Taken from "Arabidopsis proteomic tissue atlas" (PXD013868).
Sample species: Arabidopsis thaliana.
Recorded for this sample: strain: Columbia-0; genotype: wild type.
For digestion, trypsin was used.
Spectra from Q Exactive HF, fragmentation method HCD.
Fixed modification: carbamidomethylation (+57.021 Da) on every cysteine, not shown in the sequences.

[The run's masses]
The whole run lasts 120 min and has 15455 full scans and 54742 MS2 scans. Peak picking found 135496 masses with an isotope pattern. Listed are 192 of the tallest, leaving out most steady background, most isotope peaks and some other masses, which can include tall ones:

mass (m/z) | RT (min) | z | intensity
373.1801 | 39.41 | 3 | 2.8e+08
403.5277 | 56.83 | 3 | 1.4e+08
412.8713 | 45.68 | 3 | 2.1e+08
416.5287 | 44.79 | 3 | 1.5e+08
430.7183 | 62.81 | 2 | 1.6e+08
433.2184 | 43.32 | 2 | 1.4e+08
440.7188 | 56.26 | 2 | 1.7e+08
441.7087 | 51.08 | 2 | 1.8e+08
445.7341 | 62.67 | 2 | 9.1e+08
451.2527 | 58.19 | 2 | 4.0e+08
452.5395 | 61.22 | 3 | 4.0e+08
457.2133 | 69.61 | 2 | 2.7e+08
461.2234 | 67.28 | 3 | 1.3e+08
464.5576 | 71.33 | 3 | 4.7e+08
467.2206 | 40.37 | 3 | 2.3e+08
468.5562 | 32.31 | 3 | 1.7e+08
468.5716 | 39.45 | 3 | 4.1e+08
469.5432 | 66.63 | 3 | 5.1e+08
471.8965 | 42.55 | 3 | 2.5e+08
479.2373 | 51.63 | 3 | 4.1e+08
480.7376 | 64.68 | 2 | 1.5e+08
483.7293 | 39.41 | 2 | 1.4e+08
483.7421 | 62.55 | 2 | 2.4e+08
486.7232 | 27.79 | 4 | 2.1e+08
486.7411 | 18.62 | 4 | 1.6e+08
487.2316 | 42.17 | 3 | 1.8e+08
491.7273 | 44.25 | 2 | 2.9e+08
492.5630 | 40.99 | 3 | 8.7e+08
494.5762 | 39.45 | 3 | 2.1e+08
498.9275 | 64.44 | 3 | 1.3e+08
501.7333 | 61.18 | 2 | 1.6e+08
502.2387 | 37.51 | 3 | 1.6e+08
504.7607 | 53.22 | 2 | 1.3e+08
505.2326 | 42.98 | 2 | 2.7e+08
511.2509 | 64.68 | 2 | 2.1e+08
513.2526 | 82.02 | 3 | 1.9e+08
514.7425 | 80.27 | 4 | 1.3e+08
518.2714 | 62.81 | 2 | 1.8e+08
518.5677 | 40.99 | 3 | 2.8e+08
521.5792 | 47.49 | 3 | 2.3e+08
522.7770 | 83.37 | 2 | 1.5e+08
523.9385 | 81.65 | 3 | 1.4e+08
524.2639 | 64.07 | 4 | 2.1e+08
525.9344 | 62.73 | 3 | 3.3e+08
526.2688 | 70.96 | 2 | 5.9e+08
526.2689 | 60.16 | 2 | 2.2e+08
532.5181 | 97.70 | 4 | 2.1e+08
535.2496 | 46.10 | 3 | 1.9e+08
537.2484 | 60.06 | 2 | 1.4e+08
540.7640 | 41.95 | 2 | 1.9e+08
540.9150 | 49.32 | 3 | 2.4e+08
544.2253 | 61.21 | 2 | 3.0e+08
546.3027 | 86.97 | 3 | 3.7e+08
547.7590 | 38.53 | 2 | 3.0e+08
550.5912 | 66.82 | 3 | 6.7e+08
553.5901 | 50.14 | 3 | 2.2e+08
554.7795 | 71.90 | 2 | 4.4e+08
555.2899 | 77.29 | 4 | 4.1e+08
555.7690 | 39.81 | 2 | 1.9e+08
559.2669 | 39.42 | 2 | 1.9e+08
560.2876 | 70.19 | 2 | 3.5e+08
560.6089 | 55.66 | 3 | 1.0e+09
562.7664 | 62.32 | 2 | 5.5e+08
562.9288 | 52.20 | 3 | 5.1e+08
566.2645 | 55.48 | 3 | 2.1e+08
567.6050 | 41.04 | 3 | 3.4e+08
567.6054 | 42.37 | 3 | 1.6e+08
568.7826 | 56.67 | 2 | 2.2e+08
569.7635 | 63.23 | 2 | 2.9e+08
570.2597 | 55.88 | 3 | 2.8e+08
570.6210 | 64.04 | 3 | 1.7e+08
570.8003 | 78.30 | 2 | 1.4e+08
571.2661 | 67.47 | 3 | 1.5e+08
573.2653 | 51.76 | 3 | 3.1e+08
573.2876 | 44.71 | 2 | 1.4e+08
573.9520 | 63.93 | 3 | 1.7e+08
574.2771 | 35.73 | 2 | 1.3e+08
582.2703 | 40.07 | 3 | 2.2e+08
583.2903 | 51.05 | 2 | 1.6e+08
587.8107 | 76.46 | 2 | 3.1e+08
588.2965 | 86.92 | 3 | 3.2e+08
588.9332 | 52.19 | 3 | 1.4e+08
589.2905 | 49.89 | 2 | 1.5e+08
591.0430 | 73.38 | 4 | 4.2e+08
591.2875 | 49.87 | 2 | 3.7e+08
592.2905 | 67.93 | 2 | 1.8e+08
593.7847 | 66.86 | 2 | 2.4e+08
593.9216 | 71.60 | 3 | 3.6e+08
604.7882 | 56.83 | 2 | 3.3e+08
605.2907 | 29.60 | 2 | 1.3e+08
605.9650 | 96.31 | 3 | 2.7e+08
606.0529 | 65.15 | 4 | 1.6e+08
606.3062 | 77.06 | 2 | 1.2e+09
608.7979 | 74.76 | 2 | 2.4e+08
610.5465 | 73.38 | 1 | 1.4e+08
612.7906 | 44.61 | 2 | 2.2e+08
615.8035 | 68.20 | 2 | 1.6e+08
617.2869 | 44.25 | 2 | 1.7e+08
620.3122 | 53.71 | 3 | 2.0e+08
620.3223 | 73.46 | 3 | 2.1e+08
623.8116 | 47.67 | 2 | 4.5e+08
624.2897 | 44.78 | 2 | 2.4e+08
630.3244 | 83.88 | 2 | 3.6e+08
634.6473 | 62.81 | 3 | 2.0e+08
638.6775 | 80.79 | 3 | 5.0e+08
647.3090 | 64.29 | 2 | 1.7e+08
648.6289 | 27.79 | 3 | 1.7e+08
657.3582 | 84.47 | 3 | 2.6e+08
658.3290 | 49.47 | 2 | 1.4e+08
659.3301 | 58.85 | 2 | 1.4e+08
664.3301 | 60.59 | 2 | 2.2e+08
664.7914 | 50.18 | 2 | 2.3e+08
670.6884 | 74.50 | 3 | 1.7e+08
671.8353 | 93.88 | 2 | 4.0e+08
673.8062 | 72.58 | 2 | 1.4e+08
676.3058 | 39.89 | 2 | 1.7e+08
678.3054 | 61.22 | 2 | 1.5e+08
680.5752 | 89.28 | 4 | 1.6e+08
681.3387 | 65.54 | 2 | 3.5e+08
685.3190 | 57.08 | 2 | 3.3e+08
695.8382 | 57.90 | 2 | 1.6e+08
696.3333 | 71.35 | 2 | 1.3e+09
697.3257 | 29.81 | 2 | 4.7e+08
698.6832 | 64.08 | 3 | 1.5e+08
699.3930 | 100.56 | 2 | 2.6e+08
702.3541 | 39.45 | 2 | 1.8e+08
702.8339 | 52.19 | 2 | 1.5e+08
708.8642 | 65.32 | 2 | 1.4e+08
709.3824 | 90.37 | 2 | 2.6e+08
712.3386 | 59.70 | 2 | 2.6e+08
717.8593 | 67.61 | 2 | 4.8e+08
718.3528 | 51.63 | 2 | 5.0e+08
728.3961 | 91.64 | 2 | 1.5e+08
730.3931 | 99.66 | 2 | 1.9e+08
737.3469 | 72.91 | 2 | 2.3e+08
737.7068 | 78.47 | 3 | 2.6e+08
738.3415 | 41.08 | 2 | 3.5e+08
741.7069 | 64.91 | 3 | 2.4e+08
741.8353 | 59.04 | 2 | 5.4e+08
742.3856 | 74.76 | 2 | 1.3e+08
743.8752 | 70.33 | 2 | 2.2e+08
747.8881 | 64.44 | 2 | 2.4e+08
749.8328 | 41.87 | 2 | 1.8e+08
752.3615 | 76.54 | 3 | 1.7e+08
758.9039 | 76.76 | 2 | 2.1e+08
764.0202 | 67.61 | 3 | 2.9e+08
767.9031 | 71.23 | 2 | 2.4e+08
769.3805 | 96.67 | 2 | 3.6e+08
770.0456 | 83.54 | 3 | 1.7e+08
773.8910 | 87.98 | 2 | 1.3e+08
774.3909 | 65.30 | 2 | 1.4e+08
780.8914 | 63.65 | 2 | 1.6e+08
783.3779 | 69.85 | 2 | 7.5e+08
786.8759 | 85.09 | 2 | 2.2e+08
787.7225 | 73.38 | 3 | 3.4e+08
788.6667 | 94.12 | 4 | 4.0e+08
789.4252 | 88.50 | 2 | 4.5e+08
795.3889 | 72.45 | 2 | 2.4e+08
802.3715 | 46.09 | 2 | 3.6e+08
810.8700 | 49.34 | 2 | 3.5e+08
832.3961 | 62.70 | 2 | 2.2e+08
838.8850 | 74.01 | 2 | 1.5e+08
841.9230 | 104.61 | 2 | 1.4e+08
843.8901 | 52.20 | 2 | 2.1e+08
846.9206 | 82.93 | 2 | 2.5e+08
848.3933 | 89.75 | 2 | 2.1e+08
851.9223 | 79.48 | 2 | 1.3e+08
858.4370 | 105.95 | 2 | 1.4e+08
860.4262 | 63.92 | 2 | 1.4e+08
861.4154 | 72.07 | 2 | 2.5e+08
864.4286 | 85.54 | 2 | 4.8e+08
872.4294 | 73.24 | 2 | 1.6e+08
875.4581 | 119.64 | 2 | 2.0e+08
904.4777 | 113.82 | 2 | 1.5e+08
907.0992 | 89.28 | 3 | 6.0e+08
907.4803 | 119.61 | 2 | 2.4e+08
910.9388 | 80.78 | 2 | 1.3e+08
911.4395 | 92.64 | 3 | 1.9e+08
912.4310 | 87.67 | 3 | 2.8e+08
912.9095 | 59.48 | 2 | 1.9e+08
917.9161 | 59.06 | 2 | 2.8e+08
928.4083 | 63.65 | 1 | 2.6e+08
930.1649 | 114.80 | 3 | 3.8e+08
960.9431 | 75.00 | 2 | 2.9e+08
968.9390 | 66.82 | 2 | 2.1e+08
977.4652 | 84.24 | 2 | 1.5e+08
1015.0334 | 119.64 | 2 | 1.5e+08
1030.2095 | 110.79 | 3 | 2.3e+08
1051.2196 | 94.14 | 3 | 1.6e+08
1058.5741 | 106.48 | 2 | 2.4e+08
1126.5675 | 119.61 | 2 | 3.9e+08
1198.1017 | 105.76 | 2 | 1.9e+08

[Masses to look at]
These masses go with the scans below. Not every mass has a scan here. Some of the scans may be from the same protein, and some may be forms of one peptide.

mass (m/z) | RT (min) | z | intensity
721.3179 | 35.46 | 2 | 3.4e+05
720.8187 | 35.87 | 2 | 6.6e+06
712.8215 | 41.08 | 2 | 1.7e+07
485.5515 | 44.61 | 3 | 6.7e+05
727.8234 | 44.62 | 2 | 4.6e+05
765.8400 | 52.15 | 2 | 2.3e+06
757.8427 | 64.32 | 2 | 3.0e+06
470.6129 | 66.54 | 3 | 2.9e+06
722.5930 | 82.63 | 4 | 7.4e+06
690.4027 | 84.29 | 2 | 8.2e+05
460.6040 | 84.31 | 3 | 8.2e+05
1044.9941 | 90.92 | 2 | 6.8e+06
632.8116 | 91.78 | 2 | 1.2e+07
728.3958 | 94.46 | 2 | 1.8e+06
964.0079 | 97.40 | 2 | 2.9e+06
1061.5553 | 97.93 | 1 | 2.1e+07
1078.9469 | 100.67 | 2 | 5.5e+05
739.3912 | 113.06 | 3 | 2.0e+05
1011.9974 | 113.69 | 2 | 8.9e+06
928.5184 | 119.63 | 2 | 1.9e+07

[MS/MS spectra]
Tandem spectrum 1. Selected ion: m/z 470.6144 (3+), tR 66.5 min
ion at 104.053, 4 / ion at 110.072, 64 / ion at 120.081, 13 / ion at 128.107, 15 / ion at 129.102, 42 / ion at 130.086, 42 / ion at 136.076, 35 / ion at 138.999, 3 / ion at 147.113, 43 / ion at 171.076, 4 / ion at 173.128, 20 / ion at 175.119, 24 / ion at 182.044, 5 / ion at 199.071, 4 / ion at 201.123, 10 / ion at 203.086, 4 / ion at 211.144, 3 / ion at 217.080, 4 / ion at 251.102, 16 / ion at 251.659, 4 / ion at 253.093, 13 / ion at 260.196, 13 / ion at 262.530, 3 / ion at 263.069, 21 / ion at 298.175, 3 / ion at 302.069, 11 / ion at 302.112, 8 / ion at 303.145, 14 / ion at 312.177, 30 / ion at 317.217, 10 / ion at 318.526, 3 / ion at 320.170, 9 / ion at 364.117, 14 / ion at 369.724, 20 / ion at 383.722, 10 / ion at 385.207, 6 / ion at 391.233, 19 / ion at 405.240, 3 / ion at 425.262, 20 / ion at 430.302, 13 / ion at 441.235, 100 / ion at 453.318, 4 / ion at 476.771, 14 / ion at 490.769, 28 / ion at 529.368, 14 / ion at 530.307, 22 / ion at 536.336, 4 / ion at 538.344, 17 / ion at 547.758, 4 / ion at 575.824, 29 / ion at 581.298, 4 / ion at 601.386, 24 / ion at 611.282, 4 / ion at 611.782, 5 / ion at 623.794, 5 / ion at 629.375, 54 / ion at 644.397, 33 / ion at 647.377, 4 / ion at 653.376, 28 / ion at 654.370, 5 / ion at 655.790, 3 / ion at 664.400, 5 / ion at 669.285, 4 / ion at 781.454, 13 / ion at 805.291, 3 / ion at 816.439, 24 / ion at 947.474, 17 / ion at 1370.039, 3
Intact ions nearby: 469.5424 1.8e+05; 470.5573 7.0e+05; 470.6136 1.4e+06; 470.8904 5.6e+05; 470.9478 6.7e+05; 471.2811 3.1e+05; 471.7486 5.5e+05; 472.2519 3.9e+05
Peptide matches:
- YRPLVHDVLGLK (prob. 0.99)
Peaks accounted for: b7(2+) (441.235), imm H (110.072), b5 (629.375), y1 (147.113), y1-17 (130.086), y1-18 (129.102), imm Y (136.076), y6 (644.397), b10(2+) (575.824), b8(2+) (490.769), a5 (601.386), b4 (530.307), y7(2+) (391.233), y5 (529.368), b2-17 (303.145), y4 (430.302), y7 (781.454), internal HD (253.093), y2 (260.196), y3 (317.217), b6(2+) (383.722), b2 (320.170), internal DVLG (385.207), internal PL (211.144)

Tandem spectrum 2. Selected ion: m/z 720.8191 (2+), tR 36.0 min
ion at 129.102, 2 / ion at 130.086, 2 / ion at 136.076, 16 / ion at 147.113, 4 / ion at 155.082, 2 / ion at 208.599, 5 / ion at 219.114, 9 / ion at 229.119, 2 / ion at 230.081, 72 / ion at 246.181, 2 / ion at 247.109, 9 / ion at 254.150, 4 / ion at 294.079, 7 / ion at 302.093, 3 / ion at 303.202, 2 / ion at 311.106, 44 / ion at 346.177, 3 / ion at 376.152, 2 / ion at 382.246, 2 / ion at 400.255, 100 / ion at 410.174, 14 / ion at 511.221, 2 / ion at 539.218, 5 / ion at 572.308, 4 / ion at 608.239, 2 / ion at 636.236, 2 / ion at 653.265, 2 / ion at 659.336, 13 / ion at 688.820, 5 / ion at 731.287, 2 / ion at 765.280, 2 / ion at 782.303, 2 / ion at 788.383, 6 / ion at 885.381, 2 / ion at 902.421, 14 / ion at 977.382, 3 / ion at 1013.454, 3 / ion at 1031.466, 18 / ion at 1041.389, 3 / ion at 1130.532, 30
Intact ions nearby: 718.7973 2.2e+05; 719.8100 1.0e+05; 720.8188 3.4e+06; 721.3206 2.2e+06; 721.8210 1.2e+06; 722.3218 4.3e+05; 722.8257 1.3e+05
Peptide matches:
- YM[Oxidation]VENESGDPGVK (prob. 0.99)
Peaks accounted for: y4 (400.255), b2 (311.106), y11 (1130.532), y10 (1031.466), imm Y (136.076), y9 (902.421), b3 (410.174), y7 (659.336), b2-64 (247.109), y8 (788.383), b4 (539.218), parent-64(2+) (688.820), internal PGV (254.150), y6 (572.308), y1 (147.113), b3-64 (346.177), y10-18 (1013.454), b9-64 (977.382), b9 (1041.389), internal PG (155.082), b6 (782.303), y2 (246.181), internal M[Oxidation]VE (376.152), internal VE (229.119), a4 (511.221), y1-18 (129.102), y1-17 (130.086), b6-17 (765.280), b5-17 (636.236), y3 (303.202), b5 (653.265), y4-18 (382.246)

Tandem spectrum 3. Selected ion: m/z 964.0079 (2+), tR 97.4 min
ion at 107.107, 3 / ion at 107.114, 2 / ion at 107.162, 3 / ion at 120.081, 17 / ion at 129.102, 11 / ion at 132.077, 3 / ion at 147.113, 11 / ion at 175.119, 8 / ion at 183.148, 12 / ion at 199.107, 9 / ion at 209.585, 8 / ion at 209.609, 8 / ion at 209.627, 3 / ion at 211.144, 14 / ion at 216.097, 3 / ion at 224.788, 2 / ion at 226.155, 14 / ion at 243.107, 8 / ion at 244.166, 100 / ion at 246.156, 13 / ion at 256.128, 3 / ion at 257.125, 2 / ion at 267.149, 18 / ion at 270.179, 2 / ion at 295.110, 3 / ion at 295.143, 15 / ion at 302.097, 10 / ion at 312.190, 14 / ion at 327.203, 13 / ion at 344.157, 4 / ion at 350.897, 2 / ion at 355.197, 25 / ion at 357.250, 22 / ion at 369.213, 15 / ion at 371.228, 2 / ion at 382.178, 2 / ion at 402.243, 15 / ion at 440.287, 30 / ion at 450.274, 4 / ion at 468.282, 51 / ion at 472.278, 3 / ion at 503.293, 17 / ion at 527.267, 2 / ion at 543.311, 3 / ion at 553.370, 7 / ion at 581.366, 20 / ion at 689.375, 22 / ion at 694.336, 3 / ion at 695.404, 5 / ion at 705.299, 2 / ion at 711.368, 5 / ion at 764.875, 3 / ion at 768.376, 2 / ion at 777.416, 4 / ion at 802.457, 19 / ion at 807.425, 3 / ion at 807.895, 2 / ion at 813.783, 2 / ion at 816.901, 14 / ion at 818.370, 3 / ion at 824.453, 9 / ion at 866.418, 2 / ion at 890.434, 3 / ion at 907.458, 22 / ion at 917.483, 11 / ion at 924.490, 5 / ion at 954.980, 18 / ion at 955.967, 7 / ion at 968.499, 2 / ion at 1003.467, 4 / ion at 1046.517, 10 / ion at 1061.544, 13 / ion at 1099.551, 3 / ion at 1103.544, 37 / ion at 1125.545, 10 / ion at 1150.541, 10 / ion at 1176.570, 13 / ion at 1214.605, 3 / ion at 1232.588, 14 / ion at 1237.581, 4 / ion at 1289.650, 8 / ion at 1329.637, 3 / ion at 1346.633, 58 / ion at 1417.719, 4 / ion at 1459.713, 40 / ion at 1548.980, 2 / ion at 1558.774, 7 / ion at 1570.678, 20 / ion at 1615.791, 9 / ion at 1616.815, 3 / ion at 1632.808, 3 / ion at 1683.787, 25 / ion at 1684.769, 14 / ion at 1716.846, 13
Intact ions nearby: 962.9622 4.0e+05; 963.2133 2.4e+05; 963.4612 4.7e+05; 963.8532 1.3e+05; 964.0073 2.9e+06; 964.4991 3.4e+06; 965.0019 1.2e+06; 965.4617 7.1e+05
Peptide matches:
- LPTGVINEGEDIWTGVAR (prob. 0.90)
Peaks accounted for: y12 (1346.633), b5 (468.282), y13 (1459.713), y10 (1103.544), a5 (440.287), internal PTGV (355.197), y17(2+) (907.458), y6 (689.375), b6 (581.366), y7 (802.457), parent-18(2+) (954.980), y5 (503.293), b4 (369.213), y4 (402.243), b3 (312.190), b2 (211.144), y11 (1232.588), y2 (246.156), y16 (1716.846), internal VIN (327.203), a2 (183.148), y8 (917.483), internal GED (302.097), y9 (1046.517), b11 (1125.545), y15 (1615.791), internal PT (199.107), b8 (824.453), y1 (175.119), a6 (553.370), y14 (1558.774), b7 (695.404), b5-18 (450.274), internal PTG (256.128), b8-17 (807.425), internal TGVI (371.228), internal GVI (270.179)
Apparently also in the isolation window: FFSQQLDHFSFADLPK, charge 2, m/z 963.98; its peaks: y1 (147.113), y2 (244.166), b2 (295.143), y3 (357.250), b3 (382.178), y4 (472.278), y5 (543.311), y7 (777.416), b8 (1003.467), y9 (1061.544), y10 (1176.570), y11 (1289.650), y12 (1417.719), y14 (1632.808), b14 (1683.787)

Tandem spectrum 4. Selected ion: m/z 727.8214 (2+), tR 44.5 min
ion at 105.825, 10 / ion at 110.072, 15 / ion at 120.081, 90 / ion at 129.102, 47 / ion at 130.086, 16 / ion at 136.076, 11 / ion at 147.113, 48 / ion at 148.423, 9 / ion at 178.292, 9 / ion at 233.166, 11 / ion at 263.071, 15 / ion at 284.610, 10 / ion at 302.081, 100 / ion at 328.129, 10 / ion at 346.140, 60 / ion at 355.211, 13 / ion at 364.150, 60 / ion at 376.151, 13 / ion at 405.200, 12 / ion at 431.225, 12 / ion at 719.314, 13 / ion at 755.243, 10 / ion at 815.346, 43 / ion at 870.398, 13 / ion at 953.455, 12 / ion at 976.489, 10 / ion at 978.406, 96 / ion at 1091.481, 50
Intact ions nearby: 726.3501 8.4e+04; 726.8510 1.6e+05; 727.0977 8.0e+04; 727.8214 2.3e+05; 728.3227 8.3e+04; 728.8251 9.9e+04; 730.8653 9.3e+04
Peptide matches:
- ESFIYCNADHAK (prob. 0.90)
Peaks accounted for: y8 (978.406), imm F (120.081), b3-18 (346.140), b3 (364.150), y9 (1091.481), y1 (147.113), y1-18 (129.102), y7 (815.346), y1-17 (130.086), imm H (110.072), parent-17(2+) (719.314), y3 (355.211), imm Y (136.076)

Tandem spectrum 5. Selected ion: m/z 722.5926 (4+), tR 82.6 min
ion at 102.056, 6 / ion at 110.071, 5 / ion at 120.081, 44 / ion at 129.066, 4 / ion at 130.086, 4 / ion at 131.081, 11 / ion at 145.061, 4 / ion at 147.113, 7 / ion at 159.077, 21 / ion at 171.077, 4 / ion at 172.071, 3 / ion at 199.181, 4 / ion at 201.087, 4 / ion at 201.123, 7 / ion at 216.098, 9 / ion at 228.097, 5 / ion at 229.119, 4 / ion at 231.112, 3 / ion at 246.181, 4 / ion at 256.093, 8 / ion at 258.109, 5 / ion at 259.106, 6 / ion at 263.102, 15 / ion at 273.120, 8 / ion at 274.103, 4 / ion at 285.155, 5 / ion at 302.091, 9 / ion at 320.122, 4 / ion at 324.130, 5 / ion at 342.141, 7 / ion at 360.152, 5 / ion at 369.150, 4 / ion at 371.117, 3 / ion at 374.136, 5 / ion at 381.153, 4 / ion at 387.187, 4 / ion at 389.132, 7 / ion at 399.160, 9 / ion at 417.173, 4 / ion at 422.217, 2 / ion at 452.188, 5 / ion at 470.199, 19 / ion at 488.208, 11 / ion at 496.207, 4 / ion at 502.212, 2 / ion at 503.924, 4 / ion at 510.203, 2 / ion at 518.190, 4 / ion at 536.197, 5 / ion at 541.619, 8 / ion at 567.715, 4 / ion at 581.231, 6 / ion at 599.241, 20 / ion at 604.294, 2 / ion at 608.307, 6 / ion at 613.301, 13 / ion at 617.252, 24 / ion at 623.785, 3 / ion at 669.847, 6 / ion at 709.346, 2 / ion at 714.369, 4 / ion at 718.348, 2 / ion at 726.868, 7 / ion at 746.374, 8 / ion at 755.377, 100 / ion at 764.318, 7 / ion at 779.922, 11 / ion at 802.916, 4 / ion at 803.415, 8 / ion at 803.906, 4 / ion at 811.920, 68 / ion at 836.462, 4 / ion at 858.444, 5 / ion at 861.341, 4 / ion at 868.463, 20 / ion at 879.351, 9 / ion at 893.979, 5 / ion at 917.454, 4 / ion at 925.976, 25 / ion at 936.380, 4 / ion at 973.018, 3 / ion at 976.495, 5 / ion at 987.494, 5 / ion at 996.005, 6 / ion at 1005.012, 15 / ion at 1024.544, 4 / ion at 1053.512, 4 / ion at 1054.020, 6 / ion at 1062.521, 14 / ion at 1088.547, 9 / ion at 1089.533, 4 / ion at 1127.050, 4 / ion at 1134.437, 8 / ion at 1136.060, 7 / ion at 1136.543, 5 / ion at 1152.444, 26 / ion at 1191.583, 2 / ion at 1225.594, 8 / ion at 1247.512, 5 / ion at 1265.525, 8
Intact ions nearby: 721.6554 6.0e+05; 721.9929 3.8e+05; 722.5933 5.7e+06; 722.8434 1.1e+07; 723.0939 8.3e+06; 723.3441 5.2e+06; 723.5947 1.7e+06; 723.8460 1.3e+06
Peptide matches:
- TGGGSGAEFDGTDLIGNIHTEHLM[Oxidation]NTVK (prob. 0.99)
Peaks accounted for: y13(2+) (755.377), y14(2+) (811.920), imm F (120.081), b13 (1152.444), y16(2+) (925.976), b8 (617.252), b2 (159.077), y15(2+) (868.463), b8-18 (599.241), b7-18 (470.199), internal FD (263.102), y18(2+) (1005.012), y19(2+) (1062.521), y10(2+) (613.301), b7 (488.208), y14-64(2+) (779.922), a2 (131.081), b3 (216.098), b6-18 (399.160), b10 (879.351), y9 (1088.547), y13-18(2+) (746.374), b4 (273.120), y14(3+) (541.619), b14 (1265.525), y14-17(2+) (803.415), b13-18 (1134.437), internal DGT-18 (256.093), y10 (1225.594), y20(2+) (1136.060), b9 (764.318), b5-18 (342.141), internal DGTD (389.132), internal TV (201.123), y12(2+) (726.868), y1 (147.113), internal GGGS (259.106), y19-17(2+) (1054.020), y18-18(2+) (996.005), y5 (608.307), imm E (102.056), y11(2+) (669.847), b14-18 (1247.512), y7 (858.444), y17(2+) (976.495), b5 (360.152), y16-64(2+) (893.979), y8 (987.494), internal IGN (285.155), imm H (110.071), internal GAE (258.109), y15-64(2+) (836.462), internal FDG (320.122), b6 (417.173), internal DL (229.119), b11 (936.380), internal AE (201.087), internal DGT (274.103), y14-18(2+) (802.916), y2 (246.181), y19-18(2+) (1053.512), internal GS (145.061), internal GA (129.066), y20-18(2+) (1127.050), internal GTDL (387.187), y1-17 (130.086), b10-18 (861.341), y13(3+) (503.924), y16-17(2+) (917.454), y9-64 (1024.544), internal GN (172.071), y21-18(2+) (1191.583), y10-18(2+) (604.294), internal GNIH (422.217)

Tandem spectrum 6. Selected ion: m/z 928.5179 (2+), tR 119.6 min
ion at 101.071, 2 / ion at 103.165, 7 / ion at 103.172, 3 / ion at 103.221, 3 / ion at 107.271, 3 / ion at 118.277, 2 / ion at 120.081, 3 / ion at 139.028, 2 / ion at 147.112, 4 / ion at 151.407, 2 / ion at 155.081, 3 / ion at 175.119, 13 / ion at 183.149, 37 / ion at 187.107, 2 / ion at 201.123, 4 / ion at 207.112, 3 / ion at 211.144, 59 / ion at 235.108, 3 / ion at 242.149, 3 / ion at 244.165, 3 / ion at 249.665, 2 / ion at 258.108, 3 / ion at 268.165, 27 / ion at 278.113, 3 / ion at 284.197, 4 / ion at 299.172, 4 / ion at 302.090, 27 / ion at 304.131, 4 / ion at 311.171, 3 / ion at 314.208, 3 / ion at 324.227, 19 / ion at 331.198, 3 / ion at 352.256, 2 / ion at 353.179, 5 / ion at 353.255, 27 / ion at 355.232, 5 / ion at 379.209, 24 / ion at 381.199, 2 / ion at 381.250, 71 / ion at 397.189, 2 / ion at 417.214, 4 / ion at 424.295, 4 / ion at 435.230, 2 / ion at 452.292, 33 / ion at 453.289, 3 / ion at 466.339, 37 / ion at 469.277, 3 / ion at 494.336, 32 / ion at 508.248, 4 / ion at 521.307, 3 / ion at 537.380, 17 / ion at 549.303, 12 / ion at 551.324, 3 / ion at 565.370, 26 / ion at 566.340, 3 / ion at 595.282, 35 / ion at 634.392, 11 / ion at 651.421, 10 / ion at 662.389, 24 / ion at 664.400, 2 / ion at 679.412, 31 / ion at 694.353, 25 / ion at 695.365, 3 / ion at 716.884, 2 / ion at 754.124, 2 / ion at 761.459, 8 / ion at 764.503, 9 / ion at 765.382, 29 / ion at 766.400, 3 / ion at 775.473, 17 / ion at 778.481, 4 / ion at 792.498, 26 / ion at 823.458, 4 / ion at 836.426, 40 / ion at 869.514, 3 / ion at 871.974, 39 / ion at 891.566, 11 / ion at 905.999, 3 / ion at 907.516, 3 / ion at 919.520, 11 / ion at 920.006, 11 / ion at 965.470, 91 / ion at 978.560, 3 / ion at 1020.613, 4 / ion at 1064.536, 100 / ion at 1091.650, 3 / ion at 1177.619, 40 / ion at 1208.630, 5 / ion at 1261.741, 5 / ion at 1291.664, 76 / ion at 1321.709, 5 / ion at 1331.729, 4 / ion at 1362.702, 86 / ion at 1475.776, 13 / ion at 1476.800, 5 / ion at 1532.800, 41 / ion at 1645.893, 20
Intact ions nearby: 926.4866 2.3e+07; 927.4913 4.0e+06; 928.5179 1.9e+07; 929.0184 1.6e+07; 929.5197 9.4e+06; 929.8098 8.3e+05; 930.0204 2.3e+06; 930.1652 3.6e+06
Peptide matches:
- LPLGLANLVEAAVSEGFR (prob. 0.99)
Peaks accounted for: y10 (1064.536), y9 (965.470), y13 (1362.702), y12 (1291.664), b4 (381.250), b2 (211.144), y15 (1532.800), y11 (1177.619), y8 (836.426), y17(2+) (871.974), a2 (183.149), a5 (466.339), y5 (595.282), b5 (494.336), b7 (679.412), y7 (765.382), a4 (353.255), internal PLG (268.165), b6 (565.370), b8 (792.498), y6 (694.353), y3 (379.209), b7-17 (662.389), y16 (1645.893), b3 (324.227), b8-17 (775.473), a6 (537.380), y1 (175.119), y14 (1475.776), parent-18(2+) (919.520), parent-17(2+) (920.006), b9 (891.566), a7 (651.421), a8 (764.503), b13 (1261.741), internal LGLA (355.232), y4 (508.248), b10 (1020.613), internal LAN (299.172), y16(2+) (823.458), internal LGL (284.197), imm F (120.081), b11 (1091.650), internal GLA (242.149), internal VS (187.107)

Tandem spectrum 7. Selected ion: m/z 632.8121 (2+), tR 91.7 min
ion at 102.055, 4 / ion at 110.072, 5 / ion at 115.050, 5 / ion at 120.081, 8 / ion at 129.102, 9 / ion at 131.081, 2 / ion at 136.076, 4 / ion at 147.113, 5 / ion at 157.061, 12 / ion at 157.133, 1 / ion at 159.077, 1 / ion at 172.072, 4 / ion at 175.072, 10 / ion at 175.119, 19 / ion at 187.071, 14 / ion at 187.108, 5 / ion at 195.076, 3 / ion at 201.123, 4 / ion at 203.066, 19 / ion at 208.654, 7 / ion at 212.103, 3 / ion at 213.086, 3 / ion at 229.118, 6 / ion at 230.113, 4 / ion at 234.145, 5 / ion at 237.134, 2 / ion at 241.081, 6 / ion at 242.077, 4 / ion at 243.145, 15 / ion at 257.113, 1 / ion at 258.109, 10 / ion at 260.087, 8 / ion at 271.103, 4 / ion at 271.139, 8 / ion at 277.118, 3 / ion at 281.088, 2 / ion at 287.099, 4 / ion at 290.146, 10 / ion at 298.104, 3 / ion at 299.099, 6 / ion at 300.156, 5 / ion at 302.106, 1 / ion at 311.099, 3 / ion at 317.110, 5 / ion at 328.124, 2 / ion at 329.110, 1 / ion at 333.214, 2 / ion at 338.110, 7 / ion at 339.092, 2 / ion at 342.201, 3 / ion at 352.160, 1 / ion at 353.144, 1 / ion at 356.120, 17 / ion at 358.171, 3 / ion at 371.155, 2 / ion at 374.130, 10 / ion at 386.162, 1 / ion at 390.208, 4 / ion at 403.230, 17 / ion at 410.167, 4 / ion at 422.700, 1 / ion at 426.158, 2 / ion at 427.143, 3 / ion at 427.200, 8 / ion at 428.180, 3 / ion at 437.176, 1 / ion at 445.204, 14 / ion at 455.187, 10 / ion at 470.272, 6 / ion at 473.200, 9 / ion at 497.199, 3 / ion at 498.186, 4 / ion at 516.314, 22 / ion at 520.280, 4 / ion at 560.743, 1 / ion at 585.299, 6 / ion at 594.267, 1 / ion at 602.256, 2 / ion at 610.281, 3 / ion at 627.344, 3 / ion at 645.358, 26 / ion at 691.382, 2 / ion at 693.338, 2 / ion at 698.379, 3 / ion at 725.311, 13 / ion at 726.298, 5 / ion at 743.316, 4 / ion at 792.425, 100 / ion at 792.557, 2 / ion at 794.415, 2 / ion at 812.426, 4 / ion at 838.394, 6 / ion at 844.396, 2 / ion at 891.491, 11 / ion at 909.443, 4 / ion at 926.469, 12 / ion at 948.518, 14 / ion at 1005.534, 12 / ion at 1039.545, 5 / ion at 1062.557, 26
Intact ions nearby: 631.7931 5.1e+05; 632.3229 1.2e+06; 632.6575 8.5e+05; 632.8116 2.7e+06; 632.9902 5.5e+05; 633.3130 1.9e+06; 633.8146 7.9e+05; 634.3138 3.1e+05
Peptide matches:
- SDGGGVFEILDR (prob. 0.99)
Peaks accounted for: y6 (792.425), y10 (1062.557), y5 (645.358), y4 (516.314), b2 (203.066), y1 (175.119), b5-18 (356.120), y3 (403.230), y8 (948.518), a6 (445.204), y9 (1005.534), y7 (891.491), a2 (175.072), y2 (290.146), b6-18 (455.187), b5 (374.130), b6 (473.200), imm F (120.081), b3 (260.087), internal GGGV (271.139), internal LD (229.118), b4-18 (299.099), b4 (317.110), internal GG (115.050), internal LD-28 (201.123), imm E (102.055), internal DGGG (287.099), b3-18 (242.077), internal GGG (172.072), internal FE (277.118), internal ILD (342.201), y5-18 (627.344), b7-18 (602.256)
Apparently also in the isolation window: QEGEALDLLNNLDHVSK, charge 3, m/z 632.32; its peaks: y1 (147.113), y2 (234.145), b2 (258.109), y3 (333.214), y4 (470.272), y5 (585.299), y6 (698.379), b7 (743.316), y7 (812.426), y8 (926.469)

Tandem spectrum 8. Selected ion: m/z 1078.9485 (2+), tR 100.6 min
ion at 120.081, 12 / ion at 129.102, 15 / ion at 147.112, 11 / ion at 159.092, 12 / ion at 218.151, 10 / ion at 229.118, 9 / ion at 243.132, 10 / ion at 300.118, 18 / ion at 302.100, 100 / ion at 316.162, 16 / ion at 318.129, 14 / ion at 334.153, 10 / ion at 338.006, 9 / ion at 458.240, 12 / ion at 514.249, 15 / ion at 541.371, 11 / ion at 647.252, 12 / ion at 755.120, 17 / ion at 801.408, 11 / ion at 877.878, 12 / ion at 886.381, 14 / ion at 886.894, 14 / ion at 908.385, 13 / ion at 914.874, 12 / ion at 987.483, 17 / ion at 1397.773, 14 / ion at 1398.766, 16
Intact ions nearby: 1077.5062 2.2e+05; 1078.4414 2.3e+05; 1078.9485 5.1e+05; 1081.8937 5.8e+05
Peptide matches: not identified

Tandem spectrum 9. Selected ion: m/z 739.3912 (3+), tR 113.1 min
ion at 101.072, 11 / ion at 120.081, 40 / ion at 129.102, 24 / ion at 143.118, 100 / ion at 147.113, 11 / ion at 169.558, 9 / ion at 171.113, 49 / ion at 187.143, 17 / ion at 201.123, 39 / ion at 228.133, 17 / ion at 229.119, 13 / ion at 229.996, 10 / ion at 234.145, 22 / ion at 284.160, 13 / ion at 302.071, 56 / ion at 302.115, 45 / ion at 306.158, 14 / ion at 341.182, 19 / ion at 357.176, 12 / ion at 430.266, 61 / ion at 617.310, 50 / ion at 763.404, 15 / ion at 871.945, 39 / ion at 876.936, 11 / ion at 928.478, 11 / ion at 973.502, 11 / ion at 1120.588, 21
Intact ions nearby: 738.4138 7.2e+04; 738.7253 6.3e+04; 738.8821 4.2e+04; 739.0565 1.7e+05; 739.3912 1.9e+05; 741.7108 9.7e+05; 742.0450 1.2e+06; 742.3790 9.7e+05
Peptide matches:
- GLSTLFANAGLDKYWFPVSK picked at isotope +2 (prob. 0.90)
Peaks accounted for: a2 (143.118), y4 (430.266), b2 (171.113), imm F (120.081), internal LS (201.123), y15(2+) (871.945), y1-18 (129.102), y2 (234.145), b4-18 (341.182), y6 (763.404), internal LD (229.119), internal PVS (284.160), internal AGLD (357.176), y16(2+) (928.478), y1 (147.113)

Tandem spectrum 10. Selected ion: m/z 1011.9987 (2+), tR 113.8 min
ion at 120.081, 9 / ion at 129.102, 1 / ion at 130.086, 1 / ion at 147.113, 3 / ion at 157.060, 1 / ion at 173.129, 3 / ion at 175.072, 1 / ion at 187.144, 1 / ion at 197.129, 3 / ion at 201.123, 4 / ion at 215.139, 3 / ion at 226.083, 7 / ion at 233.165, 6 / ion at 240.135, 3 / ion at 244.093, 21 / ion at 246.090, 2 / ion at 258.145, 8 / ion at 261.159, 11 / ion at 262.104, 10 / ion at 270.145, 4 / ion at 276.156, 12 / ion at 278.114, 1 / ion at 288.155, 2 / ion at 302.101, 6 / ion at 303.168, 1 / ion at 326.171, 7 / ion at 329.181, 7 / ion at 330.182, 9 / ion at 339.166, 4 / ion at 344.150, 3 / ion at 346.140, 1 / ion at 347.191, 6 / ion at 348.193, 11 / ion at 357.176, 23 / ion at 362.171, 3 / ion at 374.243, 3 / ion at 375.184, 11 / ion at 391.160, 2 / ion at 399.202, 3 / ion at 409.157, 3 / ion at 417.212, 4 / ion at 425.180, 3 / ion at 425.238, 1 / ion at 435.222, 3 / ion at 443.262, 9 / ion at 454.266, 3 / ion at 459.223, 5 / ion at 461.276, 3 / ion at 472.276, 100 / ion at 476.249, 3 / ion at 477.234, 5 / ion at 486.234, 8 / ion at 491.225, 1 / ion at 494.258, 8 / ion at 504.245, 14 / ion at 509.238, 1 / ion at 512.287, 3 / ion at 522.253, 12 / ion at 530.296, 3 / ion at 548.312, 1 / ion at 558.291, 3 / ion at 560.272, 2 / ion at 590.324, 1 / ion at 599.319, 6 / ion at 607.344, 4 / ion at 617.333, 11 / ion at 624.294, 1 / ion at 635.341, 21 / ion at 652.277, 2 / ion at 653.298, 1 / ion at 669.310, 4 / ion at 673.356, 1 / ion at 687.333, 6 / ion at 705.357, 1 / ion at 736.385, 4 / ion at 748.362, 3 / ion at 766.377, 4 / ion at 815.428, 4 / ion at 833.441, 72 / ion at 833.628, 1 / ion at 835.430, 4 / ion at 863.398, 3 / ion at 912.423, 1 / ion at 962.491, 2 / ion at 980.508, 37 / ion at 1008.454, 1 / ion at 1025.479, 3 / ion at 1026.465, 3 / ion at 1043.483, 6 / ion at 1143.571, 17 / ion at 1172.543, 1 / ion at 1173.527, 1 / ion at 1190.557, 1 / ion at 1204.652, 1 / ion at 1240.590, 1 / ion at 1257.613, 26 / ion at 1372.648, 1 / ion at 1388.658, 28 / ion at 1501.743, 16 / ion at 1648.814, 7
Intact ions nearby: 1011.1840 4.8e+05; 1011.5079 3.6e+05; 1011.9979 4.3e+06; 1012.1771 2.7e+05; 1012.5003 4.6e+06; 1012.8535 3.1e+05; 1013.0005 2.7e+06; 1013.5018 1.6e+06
Peptide matches:
- SSSLFLMNYFPTYPVEK (prob. 0.99)
Peaks accounted for: y4 (472.276), y7 (833.441), y8 (980.508), b12 (1388.658), y10 (1257.613), b4-18 (357.176), b6 (635.341), b3-18 (244.093), y9 (1143.571), y12 (1501.743), b5-18 (504.245), y2 (276.156), b5 (522.253), internal LF (261.159), b4 (375.184), internal SLF (348.193), b6-18 (617.333), b3 (262.104), imm F (120.081), internal SLF-18 (330.182), a5 (494.258), y2-18 (258.145), y13 (1648.814), internal PVE (326.171), a4 (347.191), internal PTYPVE (687.333), internal LF-28 (233.165), b9 (1043.483), internal PTYP (459.223), internal SSL-18 (270.145), a6 (607.344), y6 (736.385), y7-18 (815.428), internal SL (201.123), b7 (766.377), y1 (147.113), b8-17 (863.398), internal PTYPV (558.291), b7-18 (748.362), internal SSLF (435.222), internal NYF (425.180), internal PV (197.129), internal MNY (409.157), internal PTY (362.171), internal SLFL (461.276), internal LFL (374.243), b9-18 (1025.479), b9-17 (1026.465), y4-18 (454.266), internal SL-28 (173.129), internal MN (246.090), y8-18 (962.491), internal SSL (288.155), b2 (175.072), internal YFPT (509.238), b10-18 (1172.543), y10-17 (1240.590), b10 (1190.557), y1-18 (129.102), y1-17 (130.086), b10-17 (1173.527), b2-18 (157.060), internal NY (278.114)

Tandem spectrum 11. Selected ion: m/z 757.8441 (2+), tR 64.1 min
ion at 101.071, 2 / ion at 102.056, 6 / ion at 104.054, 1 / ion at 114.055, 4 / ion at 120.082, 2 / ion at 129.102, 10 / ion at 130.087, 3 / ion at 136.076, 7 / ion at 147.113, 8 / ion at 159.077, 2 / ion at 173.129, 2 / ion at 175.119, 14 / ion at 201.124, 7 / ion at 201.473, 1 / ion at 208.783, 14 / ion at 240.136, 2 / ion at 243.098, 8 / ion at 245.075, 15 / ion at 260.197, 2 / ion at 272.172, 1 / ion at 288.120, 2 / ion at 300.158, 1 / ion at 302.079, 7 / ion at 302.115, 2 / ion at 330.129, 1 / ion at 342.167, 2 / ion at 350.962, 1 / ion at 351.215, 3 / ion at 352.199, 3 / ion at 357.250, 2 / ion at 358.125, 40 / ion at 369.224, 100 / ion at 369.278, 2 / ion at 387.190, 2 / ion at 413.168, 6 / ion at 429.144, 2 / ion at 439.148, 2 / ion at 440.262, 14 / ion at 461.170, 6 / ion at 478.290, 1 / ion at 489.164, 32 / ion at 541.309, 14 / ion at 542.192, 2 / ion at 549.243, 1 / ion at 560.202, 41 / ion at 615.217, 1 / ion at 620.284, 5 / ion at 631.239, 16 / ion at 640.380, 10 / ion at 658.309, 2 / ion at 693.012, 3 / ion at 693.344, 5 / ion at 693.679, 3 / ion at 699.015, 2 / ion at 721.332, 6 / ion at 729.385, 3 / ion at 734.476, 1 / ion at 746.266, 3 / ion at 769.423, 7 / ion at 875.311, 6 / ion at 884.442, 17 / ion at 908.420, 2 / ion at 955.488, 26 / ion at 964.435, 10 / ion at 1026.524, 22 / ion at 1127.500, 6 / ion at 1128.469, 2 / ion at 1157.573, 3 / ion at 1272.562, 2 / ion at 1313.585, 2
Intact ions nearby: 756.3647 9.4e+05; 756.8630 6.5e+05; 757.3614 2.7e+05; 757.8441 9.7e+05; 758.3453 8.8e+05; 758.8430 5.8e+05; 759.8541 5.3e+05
Peptide matches:
- [Acetyl]-AEDMAADEVTAPPR (prob. 0.99)
Peaks accounted for: y3 (369.224), b5 (560.202), b3 (358.125), b4 (489.164), y9 (955.488), y10 (1026.524), y8 (884.442), b6 (631.239), internal ED (245.075), y1 (175.119), y5 (541.309), y4 (440.262), y6 (640.380), b2 (243.098), internal VT (201.124), y7 (769.423), a4 (461.170), b8 (875.311), imm E (102.056), b1 (114.055), y3-17 (352.199), b7 (746.266), y3-18 (351.215), y11 (1157.573), internal VT-28 (173.129), b5-18 (542.192), a3 (330.129), imm M (104.054), y2 (272.172)

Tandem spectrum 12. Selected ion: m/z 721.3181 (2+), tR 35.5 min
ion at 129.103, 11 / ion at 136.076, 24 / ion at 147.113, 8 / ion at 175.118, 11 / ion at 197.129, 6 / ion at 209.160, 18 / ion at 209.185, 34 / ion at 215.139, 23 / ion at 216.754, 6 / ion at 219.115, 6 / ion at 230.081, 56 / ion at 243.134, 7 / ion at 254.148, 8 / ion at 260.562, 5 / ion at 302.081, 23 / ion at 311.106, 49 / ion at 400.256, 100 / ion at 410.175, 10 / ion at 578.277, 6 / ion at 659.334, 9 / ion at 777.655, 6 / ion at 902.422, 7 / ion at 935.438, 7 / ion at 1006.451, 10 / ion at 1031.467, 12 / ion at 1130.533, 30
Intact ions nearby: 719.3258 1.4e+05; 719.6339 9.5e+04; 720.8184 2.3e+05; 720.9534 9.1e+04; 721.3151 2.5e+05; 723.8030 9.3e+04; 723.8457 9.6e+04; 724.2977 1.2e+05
Peptide matches:
- YM[Oxidation]VENESGDPGVK picked at isotope +1 (prob. 0.99)
Peaks accounted for: y4 (400.256), b2 (311.106), y11 (1130.533), imm Y (136.076), y10 (1031.467), y1-18 (129.103), b3 (410.175), y7 (659.334), y1 (147.113), internal PGV (254.148), y9 (902.422)

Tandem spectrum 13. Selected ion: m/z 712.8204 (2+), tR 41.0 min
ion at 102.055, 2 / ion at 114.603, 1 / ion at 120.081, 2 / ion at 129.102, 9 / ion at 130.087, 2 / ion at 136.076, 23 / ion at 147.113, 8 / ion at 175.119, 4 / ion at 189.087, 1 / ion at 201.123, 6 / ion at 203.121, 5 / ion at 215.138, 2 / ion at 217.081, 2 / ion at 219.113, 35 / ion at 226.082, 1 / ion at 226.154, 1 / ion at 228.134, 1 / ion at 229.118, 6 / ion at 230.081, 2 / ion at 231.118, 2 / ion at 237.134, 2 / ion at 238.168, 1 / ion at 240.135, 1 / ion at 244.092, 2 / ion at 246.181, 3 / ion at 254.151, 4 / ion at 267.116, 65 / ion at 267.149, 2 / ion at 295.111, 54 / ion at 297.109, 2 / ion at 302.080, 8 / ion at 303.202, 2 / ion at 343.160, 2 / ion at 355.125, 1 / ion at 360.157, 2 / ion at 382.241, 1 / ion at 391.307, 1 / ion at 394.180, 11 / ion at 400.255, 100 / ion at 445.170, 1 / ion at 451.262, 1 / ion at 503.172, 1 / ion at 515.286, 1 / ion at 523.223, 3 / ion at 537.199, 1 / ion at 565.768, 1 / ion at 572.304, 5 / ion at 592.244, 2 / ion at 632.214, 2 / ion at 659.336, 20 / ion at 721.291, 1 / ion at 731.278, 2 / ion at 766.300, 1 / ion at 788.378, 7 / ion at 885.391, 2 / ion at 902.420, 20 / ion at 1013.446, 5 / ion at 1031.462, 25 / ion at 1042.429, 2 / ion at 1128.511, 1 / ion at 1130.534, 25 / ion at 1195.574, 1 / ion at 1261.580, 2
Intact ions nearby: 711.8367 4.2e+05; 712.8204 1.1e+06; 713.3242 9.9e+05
Against scan 2, this peptide measures about 16.00 Da lighter. Recurring here: that scan's y3, y4, y6, y7, y8, y9, y10 and y11. Moved by the same mass: scan 2's b2 to 295.111, b3 to 394.180, b4 to 523.223, b6 to 766.300.
Peptide matches:
- YMVENESGDPGVK (prob. 0.99)
Peaks accounted for: y4 (400.255), a2 (267.116), b2 (295.111), y11 (1130.534), y10 (1031.462), imm Y (136.076), y9 (902.420), y7 (659.336), b3 (394.180), y1-18 (129.102), y1 (147.113), y8 (788.378), internal VE (229.118), internal VE-28 (201.123), y6 (572.304), y10-18 (1013.446), internal MV-28 (203.121), internal PGV (254.151), y2 (246.181), b4 (523.223), y3 (303.202), internal MVE (360.157), y9-17 (885.391), internal EN (244.092), internal VEN (343.160), internal ES (217.081), imm E (102.055), internal MV (231.118), y12 (1261.580), y1-17 (130.087), y5 (515.286), b6 (766.300), y11(2+) (565.768), internal ES-28 (189.087), internal EN-18 (226.082)

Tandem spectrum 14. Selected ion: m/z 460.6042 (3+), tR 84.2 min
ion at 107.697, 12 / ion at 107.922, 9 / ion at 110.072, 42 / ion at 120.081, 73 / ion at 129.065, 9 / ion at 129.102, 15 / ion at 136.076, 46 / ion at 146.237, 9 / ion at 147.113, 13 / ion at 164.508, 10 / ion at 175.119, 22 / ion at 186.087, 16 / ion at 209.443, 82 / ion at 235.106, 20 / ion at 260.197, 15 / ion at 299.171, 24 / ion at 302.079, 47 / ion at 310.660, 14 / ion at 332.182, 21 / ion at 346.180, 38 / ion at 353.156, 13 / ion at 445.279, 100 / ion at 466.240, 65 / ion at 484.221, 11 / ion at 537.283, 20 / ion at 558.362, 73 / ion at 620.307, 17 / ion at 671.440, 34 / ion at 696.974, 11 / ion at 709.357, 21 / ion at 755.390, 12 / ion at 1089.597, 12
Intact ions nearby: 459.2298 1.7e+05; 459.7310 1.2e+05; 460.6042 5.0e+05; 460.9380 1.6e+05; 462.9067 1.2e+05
Peptide matches:
- HTNIATALLGQIK (prob. 0.99)
Peaks accounted for: y4 (445.279), y5 (558.362), b4 (466.240), imm H (110.072), b7-18(2+) (346.180), y6 (671.440), internal NIA (299.171), b7 (709.357), b5 (537.283), b6-18 (620.307), internal GQ (186.087), y1-18 (129.102), y2 (260.197), b6-18(2+) (310.660), b3 (353.156), y1 (147.113)

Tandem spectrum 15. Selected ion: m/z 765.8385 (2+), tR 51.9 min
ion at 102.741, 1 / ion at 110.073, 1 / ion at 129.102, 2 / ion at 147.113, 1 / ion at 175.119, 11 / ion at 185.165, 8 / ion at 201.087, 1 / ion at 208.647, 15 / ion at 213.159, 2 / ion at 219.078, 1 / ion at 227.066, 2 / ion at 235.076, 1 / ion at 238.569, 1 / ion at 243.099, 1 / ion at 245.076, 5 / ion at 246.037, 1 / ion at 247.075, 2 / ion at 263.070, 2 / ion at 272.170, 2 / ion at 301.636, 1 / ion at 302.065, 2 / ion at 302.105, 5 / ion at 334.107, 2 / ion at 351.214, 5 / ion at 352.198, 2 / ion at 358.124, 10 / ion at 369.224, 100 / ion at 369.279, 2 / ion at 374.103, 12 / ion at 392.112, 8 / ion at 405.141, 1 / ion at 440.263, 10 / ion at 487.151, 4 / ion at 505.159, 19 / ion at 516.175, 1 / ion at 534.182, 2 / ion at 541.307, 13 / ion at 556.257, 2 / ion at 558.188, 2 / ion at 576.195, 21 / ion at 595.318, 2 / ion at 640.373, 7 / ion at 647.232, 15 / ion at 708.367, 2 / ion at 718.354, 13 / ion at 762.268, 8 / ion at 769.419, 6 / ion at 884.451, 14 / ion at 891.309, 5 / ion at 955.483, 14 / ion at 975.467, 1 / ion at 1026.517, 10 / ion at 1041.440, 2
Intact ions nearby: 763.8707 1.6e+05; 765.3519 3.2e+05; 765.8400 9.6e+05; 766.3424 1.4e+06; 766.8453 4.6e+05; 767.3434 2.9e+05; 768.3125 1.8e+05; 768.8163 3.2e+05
Compared with scan 11, this peptide measures about 15.99 Da heavier. The peaks in common include that scan's y3, y4, y5, y6, y7, y8, y9 and y10. Shifted by that mass: scan 11's b4 to 505.159, b5 to 576.195, b6 to 647.232, b7 to 762.268, b8 to 891.309.
Peptide matches:
- [Acetyl]-AEDM[Oxidation]AADEVTAPPR (prob. 0.99)
Peaks accounted for: y3 (369.224), b5 (576.195), b4 (505.159), b6 (647.232), y9 (955.483), y8 (884.451), y5 (541.307), internal EDM[Oxidation]-18 (374.103), y1 (175.119), y10 (1026.517), b3 (358.124), y4 (440.263), b7 (762.268), internal EDM[Oxidation] (392.112), y6 (640.373), y7 (769.419), y3-18 (351.214), b8 (891.309), internal ED (245.076), b4-18 (487.151), y2 (272.170), internal DM[Oxidation] (263.070), b5-18 (558.188), internal ED-18 (227.066), internal DM[Oxidation]A (334.107), y3-17 (352.198), b2 (243.099), internal M[Oxidation]A (219.078), internal DM[Oxidation]-28 (235.076), internal DM[Oxidation]AA (405.141)

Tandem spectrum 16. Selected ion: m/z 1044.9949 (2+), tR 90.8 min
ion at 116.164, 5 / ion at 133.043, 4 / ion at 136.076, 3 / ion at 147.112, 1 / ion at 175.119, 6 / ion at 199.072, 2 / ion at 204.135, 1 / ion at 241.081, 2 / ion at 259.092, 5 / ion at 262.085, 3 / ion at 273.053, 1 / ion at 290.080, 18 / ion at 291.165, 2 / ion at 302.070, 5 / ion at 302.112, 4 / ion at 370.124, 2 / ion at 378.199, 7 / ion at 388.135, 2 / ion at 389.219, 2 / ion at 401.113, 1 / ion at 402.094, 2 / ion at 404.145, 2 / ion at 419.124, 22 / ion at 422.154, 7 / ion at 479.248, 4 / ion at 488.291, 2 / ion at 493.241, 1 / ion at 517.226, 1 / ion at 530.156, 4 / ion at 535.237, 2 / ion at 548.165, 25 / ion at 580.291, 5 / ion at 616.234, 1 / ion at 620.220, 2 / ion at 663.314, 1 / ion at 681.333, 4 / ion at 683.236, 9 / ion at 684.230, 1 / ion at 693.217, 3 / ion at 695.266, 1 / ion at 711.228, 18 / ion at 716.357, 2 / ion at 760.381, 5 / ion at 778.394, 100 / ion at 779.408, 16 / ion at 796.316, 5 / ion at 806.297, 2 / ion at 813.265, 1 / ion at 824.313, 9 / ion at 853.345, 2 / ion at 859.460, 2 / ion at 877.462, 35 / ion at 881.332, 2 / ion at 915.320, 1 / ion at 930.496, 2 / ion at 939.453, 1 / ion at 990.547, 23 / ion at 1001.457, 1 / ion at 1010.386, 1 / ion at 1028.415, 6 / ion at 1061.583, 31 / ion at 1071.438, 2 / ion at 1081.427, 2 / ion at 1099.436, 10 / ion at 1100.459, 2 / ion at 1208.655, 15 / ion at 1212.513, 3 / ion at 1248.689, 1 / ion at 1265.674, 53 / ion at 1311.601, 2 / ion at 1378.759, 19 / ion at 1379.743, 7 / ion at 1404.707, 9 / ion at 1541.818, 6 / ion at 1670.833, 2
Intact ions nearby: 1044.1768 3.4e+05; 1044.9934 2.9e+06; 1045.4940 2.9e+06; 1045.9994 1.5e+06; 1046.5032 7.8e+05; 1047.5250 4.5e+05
Peptide matches:
- CEEEYLGFAIVPTTTSSGK (prob. 0.99)
Peaks accounted for: y8 (778.394), y13 (1265.674), y9 (877.462), y11 (1061.583), b4 (548.165), y10 (990.547), b3 (419.124), y14 (1378.759), b2 (290.080), b5 (711.228), y12 (1208.655), b9 (1099.436), b6 (824.313), a5 (683.236), internal EEY (422.154), y4 (378.199), y15 (1541.818), internal EE (259.092), y6 (580.291), a6 (796.316), y8-18 (760.381), a1 (133.043), y5 (479.248), b4-18 (530.156), y7 (681.333), b10 (1212.513), b5-18 (693.217), imm Y (136.076), a2 (262.085), internal EEY-18 (404.145), internal EEE (388.135), b7 (881.332), internal EEE-18 (370.124), y3 (291.165), y9-18 (859.460), b11 (1311.601), internal LGFA (389.219), internal EEYL (535.237), b9-18 (1081.427), b6-18 (806.297), internal EE-18 (241.081), a9 (1071.438), a7 (853.345), b3-18 (401.113), y1 (147.112), b8-18 (1010.386), y2 (204.135)

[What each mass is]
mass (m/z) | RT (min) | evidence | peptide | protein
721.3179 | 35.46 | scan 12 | YM[Oxidation]VENESGDPGVK picked at isotope +1 | At5g67130
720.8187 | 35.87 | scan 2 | YM[Oxidation]VENESGDPGVK | At5g67130
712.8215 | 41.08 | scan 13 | YMVENESGDPGVK | At5g67130
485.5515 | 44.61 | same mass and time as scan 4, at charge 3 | ESFIYCNADHAK | NUDT7
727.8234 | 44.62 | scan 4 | ESFIYCNADHAK | NUDT7
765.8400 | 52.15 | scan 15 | [Acetyl]-AEDM[Oxidation]AADEVTAPPR | UVR8
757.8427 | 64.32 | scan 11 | [Acetyl]-AEDMAADEVTAPPR | UVR8
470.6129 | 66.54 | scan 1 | YRPLVHDVLGLK | hypothetical protein (A0A7G2E9V2)
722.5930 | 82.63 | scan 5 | TGGGSGAEFDGTDLIGNIHTEHLM[Oxidation]NTVK | hypothetical protein (A0A7G2E9V2)
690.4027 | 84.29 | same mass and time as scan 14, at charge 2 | HTNIATALLGQIK | hypothetical protein (A0A7G2E9V2)
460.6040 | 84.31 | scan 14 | HTNIATALLGQIK | hypothetical protein (A0A7G2E9V2)
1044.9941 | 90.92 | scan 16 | CEEEYLGFAIVPTTTSSGK | NUDT7
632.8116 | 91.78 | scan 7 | SDGGGVFEILDR | At5g67130
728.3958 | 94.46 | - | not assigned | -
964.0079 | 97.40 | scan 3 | LPTGVINEGEDIWTGVAR | NUDT7
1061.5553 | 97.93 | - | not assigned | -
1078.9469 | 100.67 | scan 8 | not assigned | -
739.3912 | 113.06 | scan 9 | GLSTLFANAGLDKYWFPVSK picked at isotope +2 | At5g67130
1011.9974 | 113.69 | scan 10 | SSSLFLMNYFPTYPVEK | At5g67130
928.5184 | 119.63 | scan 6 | LPLGLANLVEAAVSEGFR | NUDT7

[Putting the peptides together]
- Scans 1, 5 and 14: 3 peptides of hypothetical protein (AT9943_LOCUS7005, A0A7G2E9V2). These scans cover residues 261-272, 330-357 and 372-384 of its 980 residues.
- Scans 2, 7, 9, 10, 12 and 13: 4 peptides of PI-PLC X domain-containing protein At5g67130 (At5g67130, Q93XX5). These scans cover residues 190-209, 251-263, 280-296 and 333-344 of its 426 residues.
- Scans 3, 4, 6 and 16: 4 peptides of Nudix hydrolase 7 (NUDT7, Q9SU14). These scans cover residues 57-74, 136-153 and 239-269 of its 282 residues.